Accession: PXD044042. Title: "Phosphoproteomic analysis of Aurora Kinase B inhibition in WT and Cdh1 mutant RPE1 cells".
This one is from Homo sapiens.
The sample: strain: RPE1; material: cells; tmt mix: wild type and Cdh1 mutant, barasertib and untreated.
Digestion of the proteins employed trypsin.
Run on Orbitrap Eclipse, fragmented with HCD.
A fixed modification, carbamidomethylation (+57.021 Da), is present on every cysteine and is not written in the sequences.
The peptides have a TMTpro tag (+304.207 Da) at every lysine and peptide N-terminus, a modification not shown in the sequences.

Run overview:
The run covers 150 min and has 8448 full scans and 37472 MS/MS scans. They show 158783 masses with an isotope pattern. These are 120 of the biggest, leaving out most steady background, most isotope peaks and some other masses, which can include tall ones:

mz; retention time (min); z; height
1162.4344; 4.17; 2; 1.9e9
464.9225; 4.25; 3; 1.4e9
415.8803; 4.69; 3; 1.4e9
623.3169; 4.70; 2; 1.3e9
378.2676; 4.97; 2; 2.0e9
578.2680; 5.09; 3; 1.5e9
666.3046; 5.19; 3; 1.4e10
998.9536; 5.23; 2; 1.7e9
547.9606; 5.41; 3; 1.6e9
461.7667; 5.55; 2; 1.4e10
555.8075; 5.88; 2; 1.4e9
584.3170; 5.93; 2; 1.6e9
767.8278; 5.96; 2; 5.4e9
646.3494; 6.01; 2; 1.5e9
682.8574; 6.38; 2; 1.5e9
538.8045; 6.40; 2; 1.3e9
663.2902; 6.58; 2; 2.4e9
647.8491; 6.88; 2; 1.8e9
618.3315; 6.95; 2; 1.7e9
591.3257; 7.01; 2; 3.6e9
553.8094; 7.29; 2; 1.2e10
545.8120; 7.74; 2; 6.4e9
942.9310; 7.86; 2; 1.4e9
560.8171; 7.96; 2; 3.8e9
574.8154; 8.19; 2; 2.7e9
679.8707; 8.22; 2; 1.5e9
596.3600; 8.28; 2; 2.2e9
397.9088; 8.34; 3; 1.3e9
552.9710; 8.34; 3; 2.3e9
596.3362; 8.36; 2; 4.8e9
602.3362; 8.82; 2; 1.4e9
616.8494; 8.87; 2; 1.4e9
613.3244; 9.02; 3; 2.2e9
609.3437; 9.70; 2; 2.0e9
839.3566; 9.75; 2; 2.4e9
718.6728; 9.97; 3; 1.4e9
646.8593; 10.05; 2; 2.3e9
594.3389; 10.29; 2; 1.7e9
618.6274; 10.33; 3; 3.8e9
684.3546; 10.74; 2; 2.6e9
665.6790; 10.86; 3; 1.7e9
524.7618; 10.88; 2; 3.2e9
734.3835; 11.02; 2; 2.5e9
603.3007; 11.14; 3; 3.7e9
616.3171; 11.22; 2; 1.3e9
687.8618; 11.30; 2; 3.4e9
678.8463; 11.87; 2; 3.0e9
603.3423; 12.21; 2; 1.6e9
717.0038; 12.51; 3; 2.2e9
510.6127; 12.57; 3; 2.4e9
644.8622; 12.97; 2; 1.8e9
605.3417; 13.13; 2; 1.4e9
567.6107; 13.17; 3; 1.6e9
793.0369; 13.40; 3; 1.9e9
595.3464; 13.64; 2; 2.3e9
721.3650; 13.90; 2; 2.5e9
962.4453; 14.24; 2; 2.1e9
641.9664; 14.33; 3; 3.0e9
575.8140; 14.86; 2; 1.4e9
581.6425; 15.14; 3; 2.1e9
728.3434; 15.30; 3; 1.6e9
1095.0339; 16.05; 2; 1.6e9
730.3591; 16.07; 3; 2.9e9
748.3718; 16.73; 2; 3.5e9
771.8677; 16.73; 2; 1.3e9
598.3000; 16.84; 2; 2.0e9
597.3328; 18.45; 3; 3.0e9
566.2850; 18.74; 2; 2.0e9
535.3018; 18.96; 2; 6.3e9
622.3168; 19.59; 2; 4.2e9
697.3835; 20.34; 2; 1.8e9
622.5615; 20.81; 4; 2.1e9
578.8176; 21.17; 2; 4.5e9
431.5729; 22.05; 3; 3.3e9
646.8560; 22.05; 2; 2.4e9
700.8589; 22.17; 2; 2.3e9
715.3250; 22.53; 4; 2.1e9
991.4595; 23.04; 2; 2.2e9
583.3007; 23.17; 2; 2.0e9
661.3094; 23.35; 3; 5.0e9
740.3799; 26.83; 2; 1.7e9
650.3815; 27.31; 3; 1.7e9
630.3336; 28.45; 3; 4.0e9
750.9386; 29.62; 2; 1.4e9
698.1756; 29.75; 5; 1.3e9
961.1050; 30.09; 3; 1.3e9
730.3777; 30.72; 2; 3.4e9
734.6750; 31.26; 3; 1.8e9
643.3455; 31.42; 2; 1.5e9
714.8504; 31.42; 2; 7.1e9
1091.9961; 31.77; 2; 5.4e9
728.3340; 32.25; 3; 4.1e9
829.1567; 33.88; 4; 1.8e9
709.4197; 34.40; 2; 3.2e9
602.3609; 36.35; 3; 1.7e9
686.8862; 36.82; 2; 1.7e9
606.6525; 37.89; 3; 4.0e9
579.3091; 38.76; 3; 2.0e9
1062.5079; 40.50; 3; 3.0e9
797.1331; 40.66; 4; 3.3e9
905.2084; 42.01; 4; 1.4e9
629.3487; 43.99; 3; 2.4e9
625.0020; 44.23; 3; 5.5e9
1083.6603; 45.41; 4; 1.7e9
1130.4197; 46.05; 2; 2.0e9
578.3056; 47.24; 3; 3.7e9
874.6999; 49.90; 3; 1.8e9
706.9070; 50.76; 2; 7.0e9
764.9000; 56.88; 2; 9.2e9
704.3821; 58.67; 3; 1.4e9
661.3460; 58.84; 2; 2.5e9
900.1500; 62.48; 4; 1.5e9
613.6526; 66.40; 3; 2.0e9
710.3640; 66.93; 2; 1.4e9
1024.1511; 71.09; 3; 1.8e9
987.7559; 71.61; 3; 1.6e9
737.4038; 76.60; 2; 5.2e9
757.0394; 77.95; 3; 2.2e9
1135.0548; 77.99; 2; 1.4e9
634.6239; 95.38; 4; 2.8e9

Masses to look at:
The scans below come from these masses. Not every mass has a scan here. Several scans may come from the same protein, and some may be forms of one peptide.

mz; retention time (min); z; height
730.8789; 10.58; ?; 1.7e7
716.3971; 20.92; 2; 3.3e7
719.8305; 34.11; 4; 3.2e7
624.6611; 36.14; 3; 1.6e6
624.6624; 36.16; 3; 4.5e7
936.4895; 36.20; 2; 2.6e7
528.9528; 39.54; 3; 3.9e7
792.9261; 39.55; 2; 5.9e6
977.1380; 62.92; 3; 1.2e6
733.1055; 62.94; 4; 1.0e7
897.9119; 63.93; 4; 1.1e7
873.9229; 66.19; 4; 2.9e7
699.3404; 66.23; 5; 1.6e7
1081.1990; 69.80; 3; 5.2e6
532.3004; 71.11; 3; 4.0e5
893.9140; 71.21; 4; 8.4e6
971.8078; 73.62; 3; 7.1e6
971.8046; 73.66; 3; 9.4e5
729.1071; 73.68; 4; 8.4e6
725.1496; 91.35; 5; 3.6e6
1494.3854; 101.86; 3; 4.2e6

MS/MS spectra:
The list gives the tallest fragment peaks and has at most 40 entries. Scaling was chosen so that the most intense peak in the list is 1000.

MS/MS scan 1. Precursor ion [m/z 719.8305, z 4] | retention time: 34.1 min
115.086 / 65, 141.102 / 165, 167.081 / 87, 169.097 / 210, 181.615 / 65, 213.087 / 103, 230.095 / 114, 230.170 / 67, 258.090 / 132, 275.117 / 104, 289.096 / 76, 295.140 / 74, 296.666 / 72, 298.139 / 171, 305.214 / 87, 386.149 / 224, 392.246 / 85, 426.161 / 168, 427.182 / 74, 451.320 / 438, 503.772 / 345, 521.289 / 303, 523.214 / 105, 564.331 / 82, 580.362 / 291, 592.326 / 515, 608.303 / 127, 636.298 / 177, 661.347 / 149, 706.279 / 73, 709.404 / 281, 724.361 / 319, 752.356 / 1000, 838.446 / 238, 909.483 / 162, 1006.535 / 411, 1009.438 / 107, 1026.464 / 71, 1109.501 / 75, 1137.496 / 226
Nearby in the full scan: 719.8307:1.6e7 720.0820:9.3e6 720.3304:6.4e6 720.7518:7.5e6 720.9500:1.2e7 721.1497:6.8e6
Ions assigned: 451.320 is y1, 580.362 is y2, 709.404 is y3, 838.446 is y4, 909.483 is y5, 1006.535 is y6, 503.772 is y6++, 392.246 is b1, 521.289 is b2, 592.326 is b3, 752.356 is b4, 1009.438 is b6, 1137.496 is b7, 564.331 is a3, 724.361 is a4, 1109.501 is a7, 141.102 is int PA-CO, 169.097 is int PA, 213.087 is int PD, 230.095 is int CP-CO, 258.090 is int CP, 289.096 is int CQ, 298.139 is int PAE, 386.149 is int PCQ, 427.182 is int PAEE, 305.214 is whole tag
Candidates, best first:
1. SEACPCQPDSGS[Phospho]PLPAEEEK (prob. 80%)
2. SEACPCQPDS[Phospho]GSPLPAEEEK (prob. 20%)
The peaks do not settle the modification site.
Protein: Protein scribble homolog (SCRIB, Q14160)

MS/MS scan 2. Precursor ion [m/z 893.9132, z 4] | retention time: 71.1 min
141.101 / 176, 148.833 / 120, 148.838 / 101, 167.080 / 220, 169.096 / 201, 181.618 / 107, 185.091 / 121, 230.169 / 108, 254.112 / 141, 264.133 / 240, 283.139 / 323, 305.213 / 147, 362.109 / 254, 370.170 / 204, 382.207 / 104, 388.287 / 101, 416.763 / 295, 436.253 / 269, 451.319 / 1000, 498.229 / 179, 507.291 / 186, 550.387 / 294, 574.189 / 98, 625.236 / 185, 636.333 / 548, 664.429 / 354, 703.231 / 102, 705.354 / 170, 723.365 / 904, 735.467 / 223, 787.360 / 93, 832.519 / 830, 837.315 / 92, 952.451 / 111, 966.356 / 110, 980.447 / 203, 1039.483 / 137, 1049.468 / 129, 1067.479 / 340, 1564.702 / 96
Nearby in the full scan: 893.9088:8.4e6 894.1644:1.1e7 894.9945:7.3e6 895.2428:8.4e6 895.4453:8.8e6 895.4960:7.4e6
Ions assigned: 451.319 is y1, 550.387 is y2, 664.429 is y3, 735.467 is y4, 832.519 is y5, 416.763 is y5++, 436.253 is b1, 507.291 is b2, 636.333 is b3, 723.365 is b4, 980.447 is b6, 1067.479 is b7, 1564.702 is b12, 705.354 is b4-H2O, 1049.468 is b7-H2O, 952.451 is a6, 1039.483 is a7, 141.101 is int PA-CO, 167.080 is int SP-H2O, 169.096 is int PA, 185.091 is int SP, 283.139 is int PAN, 362.109 is int PPS[Phospho], 370.170 is int PSGQ, 382.207 is int PANV, 498.229 is int PSGQQ, 574.189 is int PPS[Phospho]PD, 703.231 is int PPS[Phospho]PDE, 305.213 is whole tag
Candidates, best first:
1. MAESPCSPSGQQPPS[Phospho]PPS[Phospho]PDELPANVK (prob. 85%)
Protein: Protein scribble homolog (SCRIB, Q14160)

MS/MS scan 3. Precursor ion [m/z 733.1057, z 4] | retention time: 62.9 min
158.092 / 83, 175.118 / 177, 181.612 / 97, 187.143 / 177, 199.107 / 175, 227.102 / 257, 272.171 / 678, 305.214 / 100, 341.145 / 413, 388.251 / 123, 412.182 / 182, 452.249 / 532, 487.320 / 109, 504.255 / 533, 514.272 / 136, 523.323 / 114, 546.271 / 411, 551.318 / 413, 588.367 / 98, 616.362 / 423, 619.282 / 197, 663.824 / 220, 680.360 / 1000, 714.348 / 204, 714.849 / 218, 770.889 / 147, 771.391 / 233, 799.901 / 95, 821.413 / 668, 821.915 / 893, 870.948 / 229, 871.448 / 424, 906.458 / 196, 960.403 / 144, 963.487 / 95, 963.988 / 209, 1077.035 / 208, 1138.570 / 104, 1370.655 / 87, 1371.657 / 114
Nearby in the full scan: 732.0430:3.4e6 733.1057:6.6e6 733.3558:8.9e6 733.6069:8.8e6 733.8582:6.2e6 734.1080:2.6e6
Ions assigned: 175.118 is y1, 272.171 is y2, 452.249 is b1, 551.318 is b2, 680.360 is b3, 906.458 is b5, 158.092 is y1-NH3, 504.255 is y4-H3PO4, 619.282 is y5-H3PO4, 960.403 is y8-H3PO4, 663.824 is y11-H3PO4++, 714.348 is y12-H3PO4++, 770.889 is y13-H3PO4++, 821.413 is y14-H3PO4++, 870.948 is y15-H3PO4++, 963.487 is y17-H3PO4++, 487.320 is b2-CH4SO, 616.362 is b3-CH4SO, 523.323 is a2, 199.107 is int TP, 227.102 is int EP, 341.145 is int PEN, 412.182 is int PENA, 305.214 is whole tag, 714.849 is y12-H3PO4++ iso1, 771.391 is y13-H3PO4++ iso1, 821.915 is y14-H3PO4++ iso1, 871.448 is y15-H3PO4++ iso1, 963.988 is y17-H3PO4++ iso1
Candidates, best first:
1. M[Oxidation]VEPENAVTITPLRPEDDYS[Phospho]PR (prob. 99%)
Protein: Protein scribble homolog (SCRIB, Q14160)

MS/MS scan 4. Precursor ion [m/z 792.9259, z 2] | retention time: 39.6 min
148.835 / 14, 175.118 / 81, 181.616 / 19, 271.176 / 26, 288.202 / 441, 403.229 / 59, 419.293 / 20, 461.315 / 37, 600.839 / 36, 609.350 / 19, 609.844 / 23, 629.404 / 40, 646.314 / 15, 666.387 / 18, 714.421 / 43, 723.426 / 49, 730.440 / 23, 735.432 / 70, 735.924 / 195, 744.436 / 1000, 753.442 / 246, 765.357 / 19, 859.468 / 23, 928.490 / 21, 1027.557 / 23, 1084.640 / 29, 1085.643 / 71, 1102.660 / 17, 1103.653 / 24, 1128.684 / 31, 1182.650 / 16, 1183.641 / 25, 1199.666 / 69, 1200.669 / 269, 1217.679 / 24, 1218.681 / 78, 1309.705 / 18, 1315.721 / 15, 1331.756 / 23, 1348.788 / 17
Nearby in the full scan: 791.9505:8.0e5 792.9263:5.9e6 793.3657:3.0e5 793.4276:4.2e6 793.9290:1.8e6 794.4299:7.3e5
Ions assigned: 175.118 is y1, 288.202 is y2, 403.229 is y3, 646.314 is y6, 461.315 is b1, 271.176 is y2-NH3, 629.404 is b3-H3PO4, 1084.640 is b8-H3PO4, 1199.666 is b9-H3PO4
Candidates, best first:
1. RVS[Phospho]LVGADDLR (prob. 99%)
Protein: Protein scribble homolog (SCRIB, Q14160)

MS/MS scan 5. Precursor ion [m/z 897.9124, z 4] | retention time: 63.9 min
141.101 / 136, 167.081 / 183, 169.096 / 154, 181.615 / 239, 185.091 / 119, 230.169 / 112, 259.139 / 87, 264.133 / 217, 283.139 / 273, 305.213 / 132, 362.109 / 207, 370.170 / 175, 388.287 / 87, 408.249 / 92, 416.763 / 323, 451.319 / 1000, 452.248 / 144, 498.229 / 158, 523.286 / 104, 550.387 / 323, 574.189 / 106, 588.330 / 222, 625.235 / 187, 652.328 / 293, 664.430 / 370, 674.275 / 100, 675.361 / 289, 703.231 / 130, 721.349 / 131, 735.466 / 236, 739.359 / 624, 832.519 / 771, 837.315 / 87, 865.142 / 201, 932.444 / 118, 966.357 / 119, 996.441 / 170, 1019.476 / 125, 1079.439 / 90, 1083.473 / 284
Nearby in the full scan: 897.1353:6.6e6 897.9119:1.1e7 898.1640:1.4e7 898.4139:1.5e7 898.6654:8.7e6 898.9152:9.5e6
Ions assigned: 451.319 is y1, 550.387 is y2, 664.430 is y3, 735.466 is y4, 832.519 is y5, 416.763 is y5++, 452.248 is b1, 523.286 is b2, 652.328 is b3, 739.359 is b4, 996.441 is b6, 1083.473 is b7, 408.249 is y5-NH3++, 588.330 is b3-CH4SO, 675.361 is b4-CH4SO, 721.349 is b4-H2O, 932.444 is b6-CH4SO, 1019.476 is b7-CH4SO, 141.101 is int PA-CO, 167.081 is int SP-H2O, 169.096 is int PA, 185.091 is int SP, 283.139 is int PAN, 362.109 is int PPS[Phospho], 370.170 is int PSGQ, 498.229 is int PSGQQ, 574.189 is int PPS[Phospho]PD, 703.231 is int PPS[Phospho]PDE, 305.213 is whole tag
Candidates, best first:
1. M[Oxidation]AESPCSPSGQQPPS[Phospho]PPS[Phospho]PDELPANVK (prob. 40%)
2. M[Oxidation]AESPCSPS[Phospho]GQQPPS[Phospho]PPSPDELPANVK (prob. 25%)
3. M[Oxidation]AESPCSPS[Phospho]GQQPPSPPS[Phospho]PDELPANVK (prob. 15%)
The peaks do not settle the modification site.
Protein: Protein scribble homolog (SCRIB, Q14160), if the peptide is right

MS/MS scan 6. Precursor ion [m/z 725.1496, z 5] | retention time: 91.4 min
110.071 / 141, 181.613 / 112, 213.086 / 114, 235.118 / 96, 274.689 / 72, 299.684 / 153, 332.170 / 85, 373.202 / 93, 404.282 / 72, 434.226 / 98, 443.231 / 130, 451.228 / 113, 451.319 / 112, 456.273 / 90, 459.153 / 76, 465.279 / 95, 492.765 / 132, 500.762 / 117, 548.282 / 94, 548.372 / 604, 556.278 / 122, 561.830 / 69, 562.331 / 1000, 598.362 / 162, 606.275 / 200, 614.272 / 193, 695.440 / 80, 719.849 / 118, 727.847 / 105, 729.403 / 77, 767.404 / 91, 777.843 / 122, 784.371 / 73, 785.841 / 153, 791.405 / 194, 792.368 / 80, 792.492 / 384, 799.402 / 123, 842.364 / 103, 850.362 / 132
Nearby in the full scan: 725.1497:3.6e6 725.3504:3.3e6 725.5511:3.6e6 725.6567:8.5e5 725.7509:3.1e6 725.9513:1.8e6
Ions assigned: 451.319 is y1, 548.372 is y2, 274.689 is y2++, 695.440 is y3, 792.492 is y4, 465.279 is y5++, 562.331 is y7++, 799.402 is y11++, 404.282 is b1, 598.362 is b3, 299.684 is b3++, 729.403 is b4, 606.275 is b8++, 777.843 is b11++, 842.364 is b12++, 767.404 is y11-CH4SO++, 443.231 is b6-H3PO4++, 492.765 is b7-H3PO4++, 213.086 is int DP, 235.118 is int PH, 332.170 is int PPH, 110.071 is Imm-H
Candidates, best first:
1. VGHMSS[Phospho]VELDDELLDPDM[Oxidation]DPPHPFPK (prob. 55%)
2. VGHM[Oxidation]S[Phospho]SVELDDELLDPDMDPPHPFPK (prob. 25%)
3. VGHM[Oxidation]SS[Phospho]VELDDELLDPDMDPPHPFPK (prob. 20%)
The peaks do not settle the modification site.
Protein: H(+)/Cl(-) exchange transporter 7 (CLCN7, P51798)

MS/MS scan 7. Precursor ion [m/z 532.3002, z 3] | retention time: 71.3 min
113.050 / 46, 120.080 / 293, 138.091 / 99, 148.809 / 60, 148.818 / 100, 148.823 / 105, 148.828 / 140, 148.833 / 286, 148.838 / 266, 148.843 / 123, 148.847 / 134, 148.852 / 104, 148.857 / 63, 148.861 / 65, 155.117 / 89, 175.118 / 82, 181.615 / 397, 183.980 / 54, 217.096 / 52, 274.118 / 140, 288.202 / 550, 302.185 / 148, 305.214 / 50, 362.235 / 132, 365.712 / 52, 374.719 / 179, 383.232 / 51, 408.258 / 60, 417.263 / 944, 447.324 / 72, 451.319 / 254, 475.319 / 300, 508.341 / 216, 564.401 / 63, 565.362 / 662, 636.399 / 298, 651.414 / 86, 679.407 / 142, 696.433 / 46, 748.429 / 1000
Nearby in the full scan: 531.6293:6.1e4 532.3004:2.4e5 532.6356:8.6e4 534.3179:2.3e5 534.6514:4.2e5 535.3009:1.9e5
Ions assigned: 451.319 is y1, 508.341 is y2, 565.362 is y3, 636.399 is y4, 362.235 is b1, 475.319 is b2, 679.407 is b4, 748.429 is b5-H3PO4, 447.324 is a2, 651.414 is a4, 120.080 is Imm-F, 305.214 is whole tag
Candidates, best first:
1. GLGFS[Phospho]IAGGK (prob. 99%)
Protein: Protein scribble homolog (SCRIB, Q14160)

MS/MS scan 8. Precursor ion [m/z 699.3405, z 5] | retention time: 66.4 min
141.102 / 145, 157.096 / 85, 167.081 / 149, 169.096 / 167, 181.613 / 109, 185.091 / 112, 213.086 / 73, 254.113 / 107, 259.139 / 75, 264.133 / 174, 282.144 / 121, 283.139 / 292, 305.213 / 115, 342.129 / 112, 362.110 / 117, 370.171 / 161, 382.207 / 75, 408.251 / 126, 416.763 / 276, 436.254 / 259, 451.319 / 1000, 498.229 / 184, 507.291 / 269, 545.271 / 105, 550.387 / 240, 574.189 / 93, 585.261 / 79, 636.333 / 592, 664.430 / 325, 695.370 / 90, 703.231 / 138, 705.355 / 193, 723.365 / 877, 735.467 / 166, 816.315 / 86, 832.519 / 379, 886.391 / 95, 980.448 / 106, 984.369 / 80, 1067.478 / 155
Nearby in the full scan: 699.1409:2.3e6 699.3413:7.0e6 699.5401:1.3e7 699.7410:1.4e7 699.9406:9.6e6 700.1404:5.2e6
Ions assigned: 451.319 is y1, 550.387 is y2, 664.430 is y3, 735.467 is y4, 832.519 is y5, 416.763 is y5++, 436.254 is b1, 507.291 is b2, 636.333 is b3, 723.365 is b4, 980.448 is b6, 1067.478 is b7, 408.251 is y5-NH3++, 705.355 is b4-H2O, 695.370 is a4, 141.102 is int PA-CO, 157.096 is int SP-CO, 167.081 is int SP-H2O, 169.096 is int PA, 185.091 is int SP, 213.086 is int PD, 264.133 is int PPS-H2O, 282.144 is int PPS, 283.139 is int PAN, 342.129 is int PDE, 362.110 is int PPS[Phospho], 370.171 is int PSGQ, 382.207 is int PANV, 498.229 is int PSGQQ, 305.213 is whole tag
Candidates, best first:
1. MAESPCSPSGQQPPS[Phospho]PPSPDELPANVK (prob. 40%)
2. MAESPCSPSGQQPPSPPS[Phospho]PDELPANVK (prob. 35%)
3. MAESPCSPS[Phospho]GQQPPSPPSPDELPANVK (prob. 10%)
The peaks do not settle the modification site.
Protein: Protein scribble homolog (SCRIB, Q14160)

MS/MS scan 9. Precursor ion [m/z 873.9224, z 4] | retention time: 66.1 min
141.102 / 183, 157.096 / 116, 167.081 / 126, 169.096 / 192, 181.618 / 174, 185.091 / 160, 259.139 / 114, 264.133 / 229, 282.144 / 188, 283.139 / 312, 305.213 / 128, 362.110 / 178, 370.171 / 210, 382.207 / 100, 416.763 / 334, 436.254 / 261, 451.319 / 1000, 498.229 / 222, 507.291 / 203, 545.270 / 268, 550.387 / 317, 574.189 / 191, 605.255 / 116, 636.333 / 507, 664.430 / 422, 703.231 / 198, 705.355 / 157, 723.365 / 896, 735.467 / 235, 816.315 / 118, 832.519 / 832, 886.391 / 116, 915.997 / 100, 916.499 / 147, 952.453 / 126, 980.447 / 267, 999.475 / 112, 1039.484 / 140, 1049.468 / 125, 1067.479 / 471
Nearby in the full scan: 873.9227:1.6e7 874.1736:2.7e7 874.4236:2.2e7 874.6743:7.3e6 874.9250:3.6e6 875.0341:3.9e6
Ions assigned: 451.319 is y1, 550.387 is y2, 664.430 is y3, 735.467 is y4, 832.519 is y5, 416.763 is y5++, 436.254 is b1, 507.291 is b2, 636.333 is b3, 723.365 is b4, 980.447 is b6, 1067.479 is b7, 915.997 is y15-H3PO4++, 705.355 is b4-H2O, 1049.468 is b7-H2O, 952.453 is a6, 1039.484 is a7, 141.102 is int PA-CO, 157.096 is int SP-CO, 167.081 is int SP-H2O, 169.096 is int PA, 185.091 is int SP, 264.133 is int PPS-H2O, 282.144 is int PPS, 283.139 is int PAN, 362.110 is int PPS[Phospho], 370.171 is int PSGQ, 382.207 is int PANV, 498.229 is int PSGQQ, 305.213 is whole tag, 916.499 is y15-H3PO4++ iso1
Candidates, best first:
1. MAESPCSPSGQQPPS[Phospho]PPSPDELPANVK (prob. 45%)
2. MAESPCSPSGQQPPSPPS[Phospho]PDELPANVK (prob. 40%)
The peaks do not settle the modification site.
Protein: Protein scribble homolog (SCRIB, Q14160)

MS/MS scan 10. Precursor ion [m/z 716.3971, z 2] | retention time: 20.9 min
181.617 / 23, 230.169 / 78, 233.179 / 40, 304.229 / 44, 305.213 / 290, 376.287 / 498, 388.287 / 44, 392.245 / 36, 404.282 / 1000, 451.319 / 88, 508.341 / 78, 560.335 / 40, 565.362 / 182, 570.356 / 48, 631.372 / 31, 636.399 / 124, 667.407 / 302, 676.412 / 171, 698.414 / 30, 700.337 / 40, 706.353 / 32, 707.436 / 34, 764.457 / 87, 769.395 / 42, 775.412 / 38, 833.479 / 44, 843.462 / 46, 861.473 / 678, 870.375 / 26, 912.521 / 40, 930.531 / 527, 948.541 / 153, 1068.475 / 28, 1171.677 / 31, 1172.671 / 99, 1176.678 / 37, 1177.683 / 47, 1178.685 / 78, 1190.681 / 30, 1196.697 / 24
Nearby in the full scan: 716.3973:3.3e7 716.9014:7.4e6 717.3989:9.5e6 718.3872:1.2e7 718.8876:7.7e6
Ions assigned: 451.319 is y1, 508.341 is y2, 565.362 is y3, 636.399 is y4, 707.436 is y5, 764.457 is y6, 404.282 is b1, 833.479 is y7-H3PO4, 930.531 is y8-H3PO4, 570.356 is b3-H3PO4, 698.414 is b5-H3PO4, 376.287 is a1, 667.407 is precursor-H3PO4++, 305.213 is whole tag
Candidates, best first:
1. VPS[Phospho]GAAGGK (prob. 99%)
Protein: Protein scribble homolog (SCRIB, Q14160)

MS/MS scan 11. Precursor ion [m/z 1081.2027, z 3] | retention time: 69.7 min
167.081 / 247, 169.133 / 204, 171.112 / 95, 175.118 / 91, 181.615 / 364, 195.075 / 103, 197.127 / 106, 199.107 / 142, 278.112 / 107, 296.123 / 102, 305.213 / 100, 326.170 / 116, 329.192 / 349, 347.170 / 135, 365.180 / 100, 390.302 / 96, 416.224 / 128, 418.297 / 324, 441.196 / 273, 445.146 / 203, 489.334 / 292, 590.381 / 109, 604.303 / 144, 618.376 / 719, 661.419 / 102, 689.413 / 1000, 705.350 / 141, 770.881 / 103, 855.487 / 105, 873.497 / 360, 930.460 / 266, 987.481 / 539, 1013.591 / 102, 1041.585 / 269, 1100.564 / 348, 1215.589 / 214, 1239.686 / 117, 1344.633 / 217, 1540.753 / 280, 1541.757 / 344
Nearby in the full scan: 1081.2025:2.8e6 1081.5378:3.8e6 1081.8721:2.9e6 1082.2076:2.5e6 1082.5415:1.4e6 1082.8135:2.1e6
Ions assigned: 175.118 is y1, 329.192 is y3, 416.224 is y4, 604.303 is y6, 705.350 is y7, 930.460 is y9, 987.481 is y10, 1100.564 is y11, 1215.589 is y12, 1344.633 is y13, 1540.753 is y15, 770.881 is y15++, 418.297 is b1, 489.334 is b2, 618.376 is b3, 689.413 is b4, 873.497 is b6, 1041.585 is b8, 1239.686 is b10, 855.487 is b6-H2O, 390.302 is a1, 590.381 is a3, 661.419 is a4, 1013.591 is a8, 169.133 is int PV-CO, 171.112 is int LG, 197.127 is int PV, 199.107 is int PT, 326.170 is int PVE, 441.196 is int PVED, 305.213 is whole tag, 1541.757 is y15 iso1
Candidates, best first:
1. LAEAPSPAPTPS[Phospho]PTPVEDLGPQTSTSPGR (prob. 50%)
2. LAEAPSPAPTPSPT[Phospho]PVEDLGPQTSTSPGR (prob. 45%)
The peaks do not settle the modification site.
Protein: Protein scribble homolog (SCRIB, Q14160)

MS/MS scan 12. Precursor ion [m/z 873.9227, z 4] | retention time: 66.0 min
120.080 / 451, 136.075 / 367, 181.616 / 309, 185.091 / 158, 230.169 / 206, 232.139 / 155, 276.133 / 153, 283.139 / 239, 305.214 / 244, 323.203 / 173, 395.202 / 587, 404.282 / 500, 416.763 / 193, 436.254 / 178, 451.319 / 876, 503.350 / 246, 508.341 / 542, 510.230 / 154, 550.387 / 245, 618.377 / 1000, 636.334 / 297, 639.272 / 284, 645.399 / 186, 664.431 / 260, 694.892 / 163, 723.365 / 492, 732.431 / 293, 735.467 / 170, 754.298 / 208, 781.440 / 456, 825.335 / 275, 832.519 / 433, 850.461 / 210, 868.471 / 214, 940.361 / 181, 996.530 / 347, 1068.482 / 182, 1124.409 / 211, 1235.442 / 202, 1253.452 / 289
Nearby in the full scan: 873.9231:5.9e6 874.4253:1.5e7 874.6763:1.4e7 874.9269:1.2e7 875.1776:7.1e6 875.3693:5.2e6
Relative to scan 2, this peptide measures about 79.96 Da lighter. The peaks in common include that scan's b3, b4, y1, y2, y3, y4, y5 and y5++.
Ions assigned: 451.319 is y1, 550.387 is y2, 664.431 is y3, 735.467 is y4, 832.519 is y5, 416.763 is y5++, 436.254 is b1, 636.334 is b3, 723.365 is b4, 283.139 is int PAN, 305.214 is whole tag
Candidates, best first:
1. MAESPCS[Phospho]PSGQQPPSPPSPDELPANVK (prob. 50%)
2. MAESPCSPSGQQPPS[Phospho]PPSPDELPANVK (prob. 15%)
3. MAESPCSPSGQQPPSPPS[Phospho]PDELPANVK (prob. 15%)
4. MAESPCSPS[Phospho]GQQPPSPPSPDELPANVK (prob. 5%)
The peaks do not settle the modification site.
Protein: Protein scribble homolog (SCRIB, Q14160)

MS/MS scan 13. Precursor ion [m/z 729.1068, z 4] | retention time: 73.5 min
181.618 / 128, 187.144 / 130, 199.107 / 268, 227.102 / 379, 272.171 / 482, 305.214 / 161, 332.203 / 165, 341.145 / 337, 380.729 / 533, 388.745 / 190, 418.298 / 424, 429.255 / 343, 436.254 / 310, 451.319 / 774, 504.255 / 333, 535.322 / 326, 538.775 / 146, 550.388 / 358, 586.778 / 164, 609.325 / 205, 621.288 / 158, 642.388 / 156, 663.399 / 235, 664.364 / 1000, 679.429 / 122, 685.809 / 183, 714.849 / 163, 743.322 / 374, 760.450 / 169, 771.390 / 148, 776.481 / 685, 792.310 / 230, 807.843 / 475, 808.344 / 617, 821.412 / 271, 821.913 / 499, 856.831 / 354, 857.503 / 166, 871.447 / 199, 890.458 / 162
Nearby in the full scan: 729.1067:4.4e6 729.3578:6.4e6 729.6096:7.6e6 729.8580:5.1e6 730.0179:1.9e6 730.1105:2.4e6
Compared with scan 3, this peptide measures about 16.00 Da lighter. Shared peaks include scan 3's y2. Shifted by that mass: scan 3's b1 to 436.254, b2 to 535.322, b3 to 664.364, b5 to 890.458.
Ions assigned: 272.171 is y2, 436.254 is b1, 535.322 is b2, 664.364 is b3, 890.458 is b5, 504.255 is y4-H3PO4, 821.412 is y14-H3PO4++, 341.145 is int PEN, 305.214 is whole tag, 821.913 is y14-H3PO4++ iso1
Candidates, best first:
1. MVEPENAVTITPLRPEDDYS[Phospho]PR (prob. 90%)
Protein: Protein scribble homolog (SCRIB, Q14160)

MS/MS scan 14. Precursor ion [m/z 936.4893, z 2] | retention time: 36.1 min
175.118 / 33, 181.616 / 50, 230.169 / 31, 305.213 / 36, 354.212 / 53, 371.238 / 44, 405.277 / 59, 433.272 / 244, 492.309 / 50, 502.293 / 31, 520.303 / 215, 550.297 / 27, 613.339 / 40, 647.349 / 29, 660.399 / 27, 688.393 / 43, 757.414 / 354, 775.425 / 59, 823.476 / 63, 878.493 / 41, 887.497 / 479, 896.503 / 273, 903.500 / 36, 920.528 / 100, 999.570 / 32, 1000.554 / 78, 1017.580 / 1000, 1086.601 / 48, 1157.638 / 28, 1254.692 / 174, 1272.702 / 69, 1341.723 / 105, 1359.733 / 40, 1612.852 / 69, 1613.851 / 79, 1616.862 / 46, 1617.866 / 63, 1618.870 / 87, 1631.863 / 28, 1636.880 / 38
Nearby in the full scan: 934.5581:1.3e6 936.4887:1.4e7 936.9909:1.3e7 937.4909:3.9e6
Ions assigned: 175.118 is y1, 371.238 is y3, 613.339 is y7, 823.476 is y9, 920.528 is y10, 1017.580 is y11, 433.272 is b1, 520.303 is b2, 688.393 is b4, 354.212 is y3-NH3, 903.500 is y10-NH3, 1000.554 is y11-NH3, 1086.601 is y12-H3PO4, 1157.638 is y13-H3PO4, 1254.692 is y14-H3PO4, 1341.723 is y15-H3PO4, 502.293 is b2-H2O, 757.414 is b5-H3PO4, 405.277 is a1, 492.309 is a2, 660.399 is a4, 887.497 is precursor-H3PO4++, 305.213 is whole tag
Candidates, best first:
1. QSPAS[Phospho]PPPLGGGAPVR (prob. 99%)
Protein: Protein scribble homolog (SCRIB, Q14160)

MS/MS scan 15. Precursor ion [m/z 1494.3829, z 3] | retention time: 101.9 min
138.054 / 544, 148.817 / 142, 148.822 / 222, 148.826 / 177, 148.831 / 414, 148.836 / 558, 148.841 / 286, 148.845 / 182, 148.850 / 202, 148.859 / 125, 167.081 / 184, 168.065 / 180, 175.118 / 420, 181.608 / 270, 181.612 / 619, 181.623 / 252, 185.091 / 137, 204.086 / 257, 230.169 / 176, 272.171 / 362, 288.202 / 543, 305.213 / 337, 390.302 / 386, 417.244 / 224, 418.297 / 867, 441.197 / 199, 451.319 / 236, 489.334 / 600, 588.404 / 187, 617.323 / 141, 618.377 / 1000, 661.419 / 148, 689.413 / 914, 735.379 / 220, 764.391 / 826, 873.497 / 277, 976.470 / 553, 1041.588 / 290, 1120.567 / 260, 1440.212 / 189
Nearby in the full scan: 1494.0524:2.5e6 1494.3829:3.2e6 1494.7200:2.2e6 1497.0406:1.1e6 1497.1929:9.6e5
Ions assigned: 175.118 is y1, 288.202 is y2, 417.244 is y3, 617.323 is y5, 764.391 is y6, 976.470 is y8, 418.297 is b1, 489.334 is b2, 618.377 is b3, 689.413 is b4, 873.497 is b6, 1041.588 is b8, 1120.567 is y21-H3PO4++, 390.302 is a1, 661.419 is a4, 167.081 is int PS-H2O, 185.091 is int PS, 441.197 is int PVED, 305.213 is whole tag
Candidates, best first:
1. LAEAPSPAPTPS[Phospho]PTPVEDLGPQTSTSPGRLS[Phospho]PDFAEELR as its M+2 isotope (prob. 25%)
2. LAEAPSPAPT[Phospho]PSPTPVEDLGPQTSTSPGRLS[Phospho]PDFAEELR as its M+2 isotope (prob. 15%)
3. LAEAPSPAPTPSPT[Phospho]PVEDLGPQTSTSPGRLS[Phospho]PDFAEELR as its M+2 isotope (prob. 10%)
4. LAEAPSPAPTPS[Phospho]PTPVEDLGPQTSTS[Phospho]PGRLSPDFAEELR as its M+2 isotope (prob. 5%)
The peaks do not settle the modification site.
Protein: a variant or close relative of Protein scribble homolog (SCRIB, Q14160), if the peptide is right

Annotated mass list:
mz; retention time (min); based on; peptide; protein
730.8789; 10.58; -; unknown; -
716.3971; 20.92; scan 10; VPS[Phospho]GAAGGK; SCRIB
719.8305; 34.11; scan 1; SEACPCQPDSGS[Phospho]PLPAEEEK (site uncertain); SCRIB
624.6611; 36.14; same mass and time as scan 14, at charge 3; QSPAS[Phospho]PPPLGGGAPVR; SCRIB
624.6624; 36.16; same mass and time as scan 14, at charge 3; QSPAS[Phospho]PPPLGGGAPVR; SCRIB
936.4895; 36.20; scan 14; QSPAS[Phospho]PPPLGGGAPVR; SCRIB
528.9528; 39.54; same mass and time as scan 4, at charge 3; RVS[Phospho]LVGADDLR; SCRIB
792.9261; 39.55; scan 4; RVS[Phospho]LVGADDLR; SCRIB
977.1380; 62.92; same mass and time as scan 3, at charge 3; M[Oxidation]VEPENAVTITPLRPEDDYS[Phospho]PR; SCRIB
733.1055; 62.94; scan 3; M[Oxidation]VEPENAVTITPLRPEDDYS[Phospho]PR; SCRIB
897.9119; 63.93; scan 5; M[Oxidation]AESPCSPSGQQPPS[Phospho]PPS[Phospho]PDELPANVK (only a guess); SCRIB, if the peptide is right
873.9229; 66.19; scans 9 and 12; MAESPCS[Phospho]PSGQQPPSPPSPDELPANVK (site uncertain); SCRIB
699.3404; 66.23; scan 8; MAESPCSPSGQQPPS[Phospho]PPSPDELPANVK (site uncertain); SCRIB
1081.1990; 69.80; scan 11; LAEAPSPAPTPS[Phospho]PTPVEDLGPQTSTSPGR (site uncertain); SCRIB
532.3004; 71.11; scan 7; GLGFS[Phospho]IAGGK; SCRIB
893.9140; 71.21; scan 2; MAESPCSPSGQQPPS[Phospho]PPS[Phospho]PDELPANVK; SCRIB
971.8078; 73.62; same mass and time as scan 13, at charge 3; MVEPENAVTITPLRPEDDYS[Phospho]PR; SCRIB
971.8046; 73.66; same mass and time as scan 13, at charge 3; MVEPENAVTITPLRPEDDYS[Phospho]PR; SCRIB
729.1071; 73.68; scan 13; MVEPENAVTITPLRPEDDYS[Phospho]PR; SCRIB
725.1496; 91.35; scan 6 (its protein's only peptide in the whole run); VGHMSS[Phospho]VELDDELLDPDM[Oxidation]DPPHPFPK (site uncertain); CLCN7 (rests on one peptide)
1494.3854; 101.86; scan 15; LAEAPSPAPTPS[Phospho]PTPVEDLGPQTSTSPGRLS[Phospho]PDFAEELR as its M+2 isotope (only a guess); a variant or close relative of SCRIB, if the peptide is right

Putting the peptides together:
- Scans 1, 2, 3, 4, 7, 8, 9, 10, 11, 12, 13 and 14: 8 peptides of Protein scribble homolog (SCRIB, Q14160). These scans cover residues 493-512, 816-837, 871-880, 1283-1318, 1376-1386, 1444-1459 and 1536-1564 of its 1655 residues. Scans 5 and 15 may belong here too.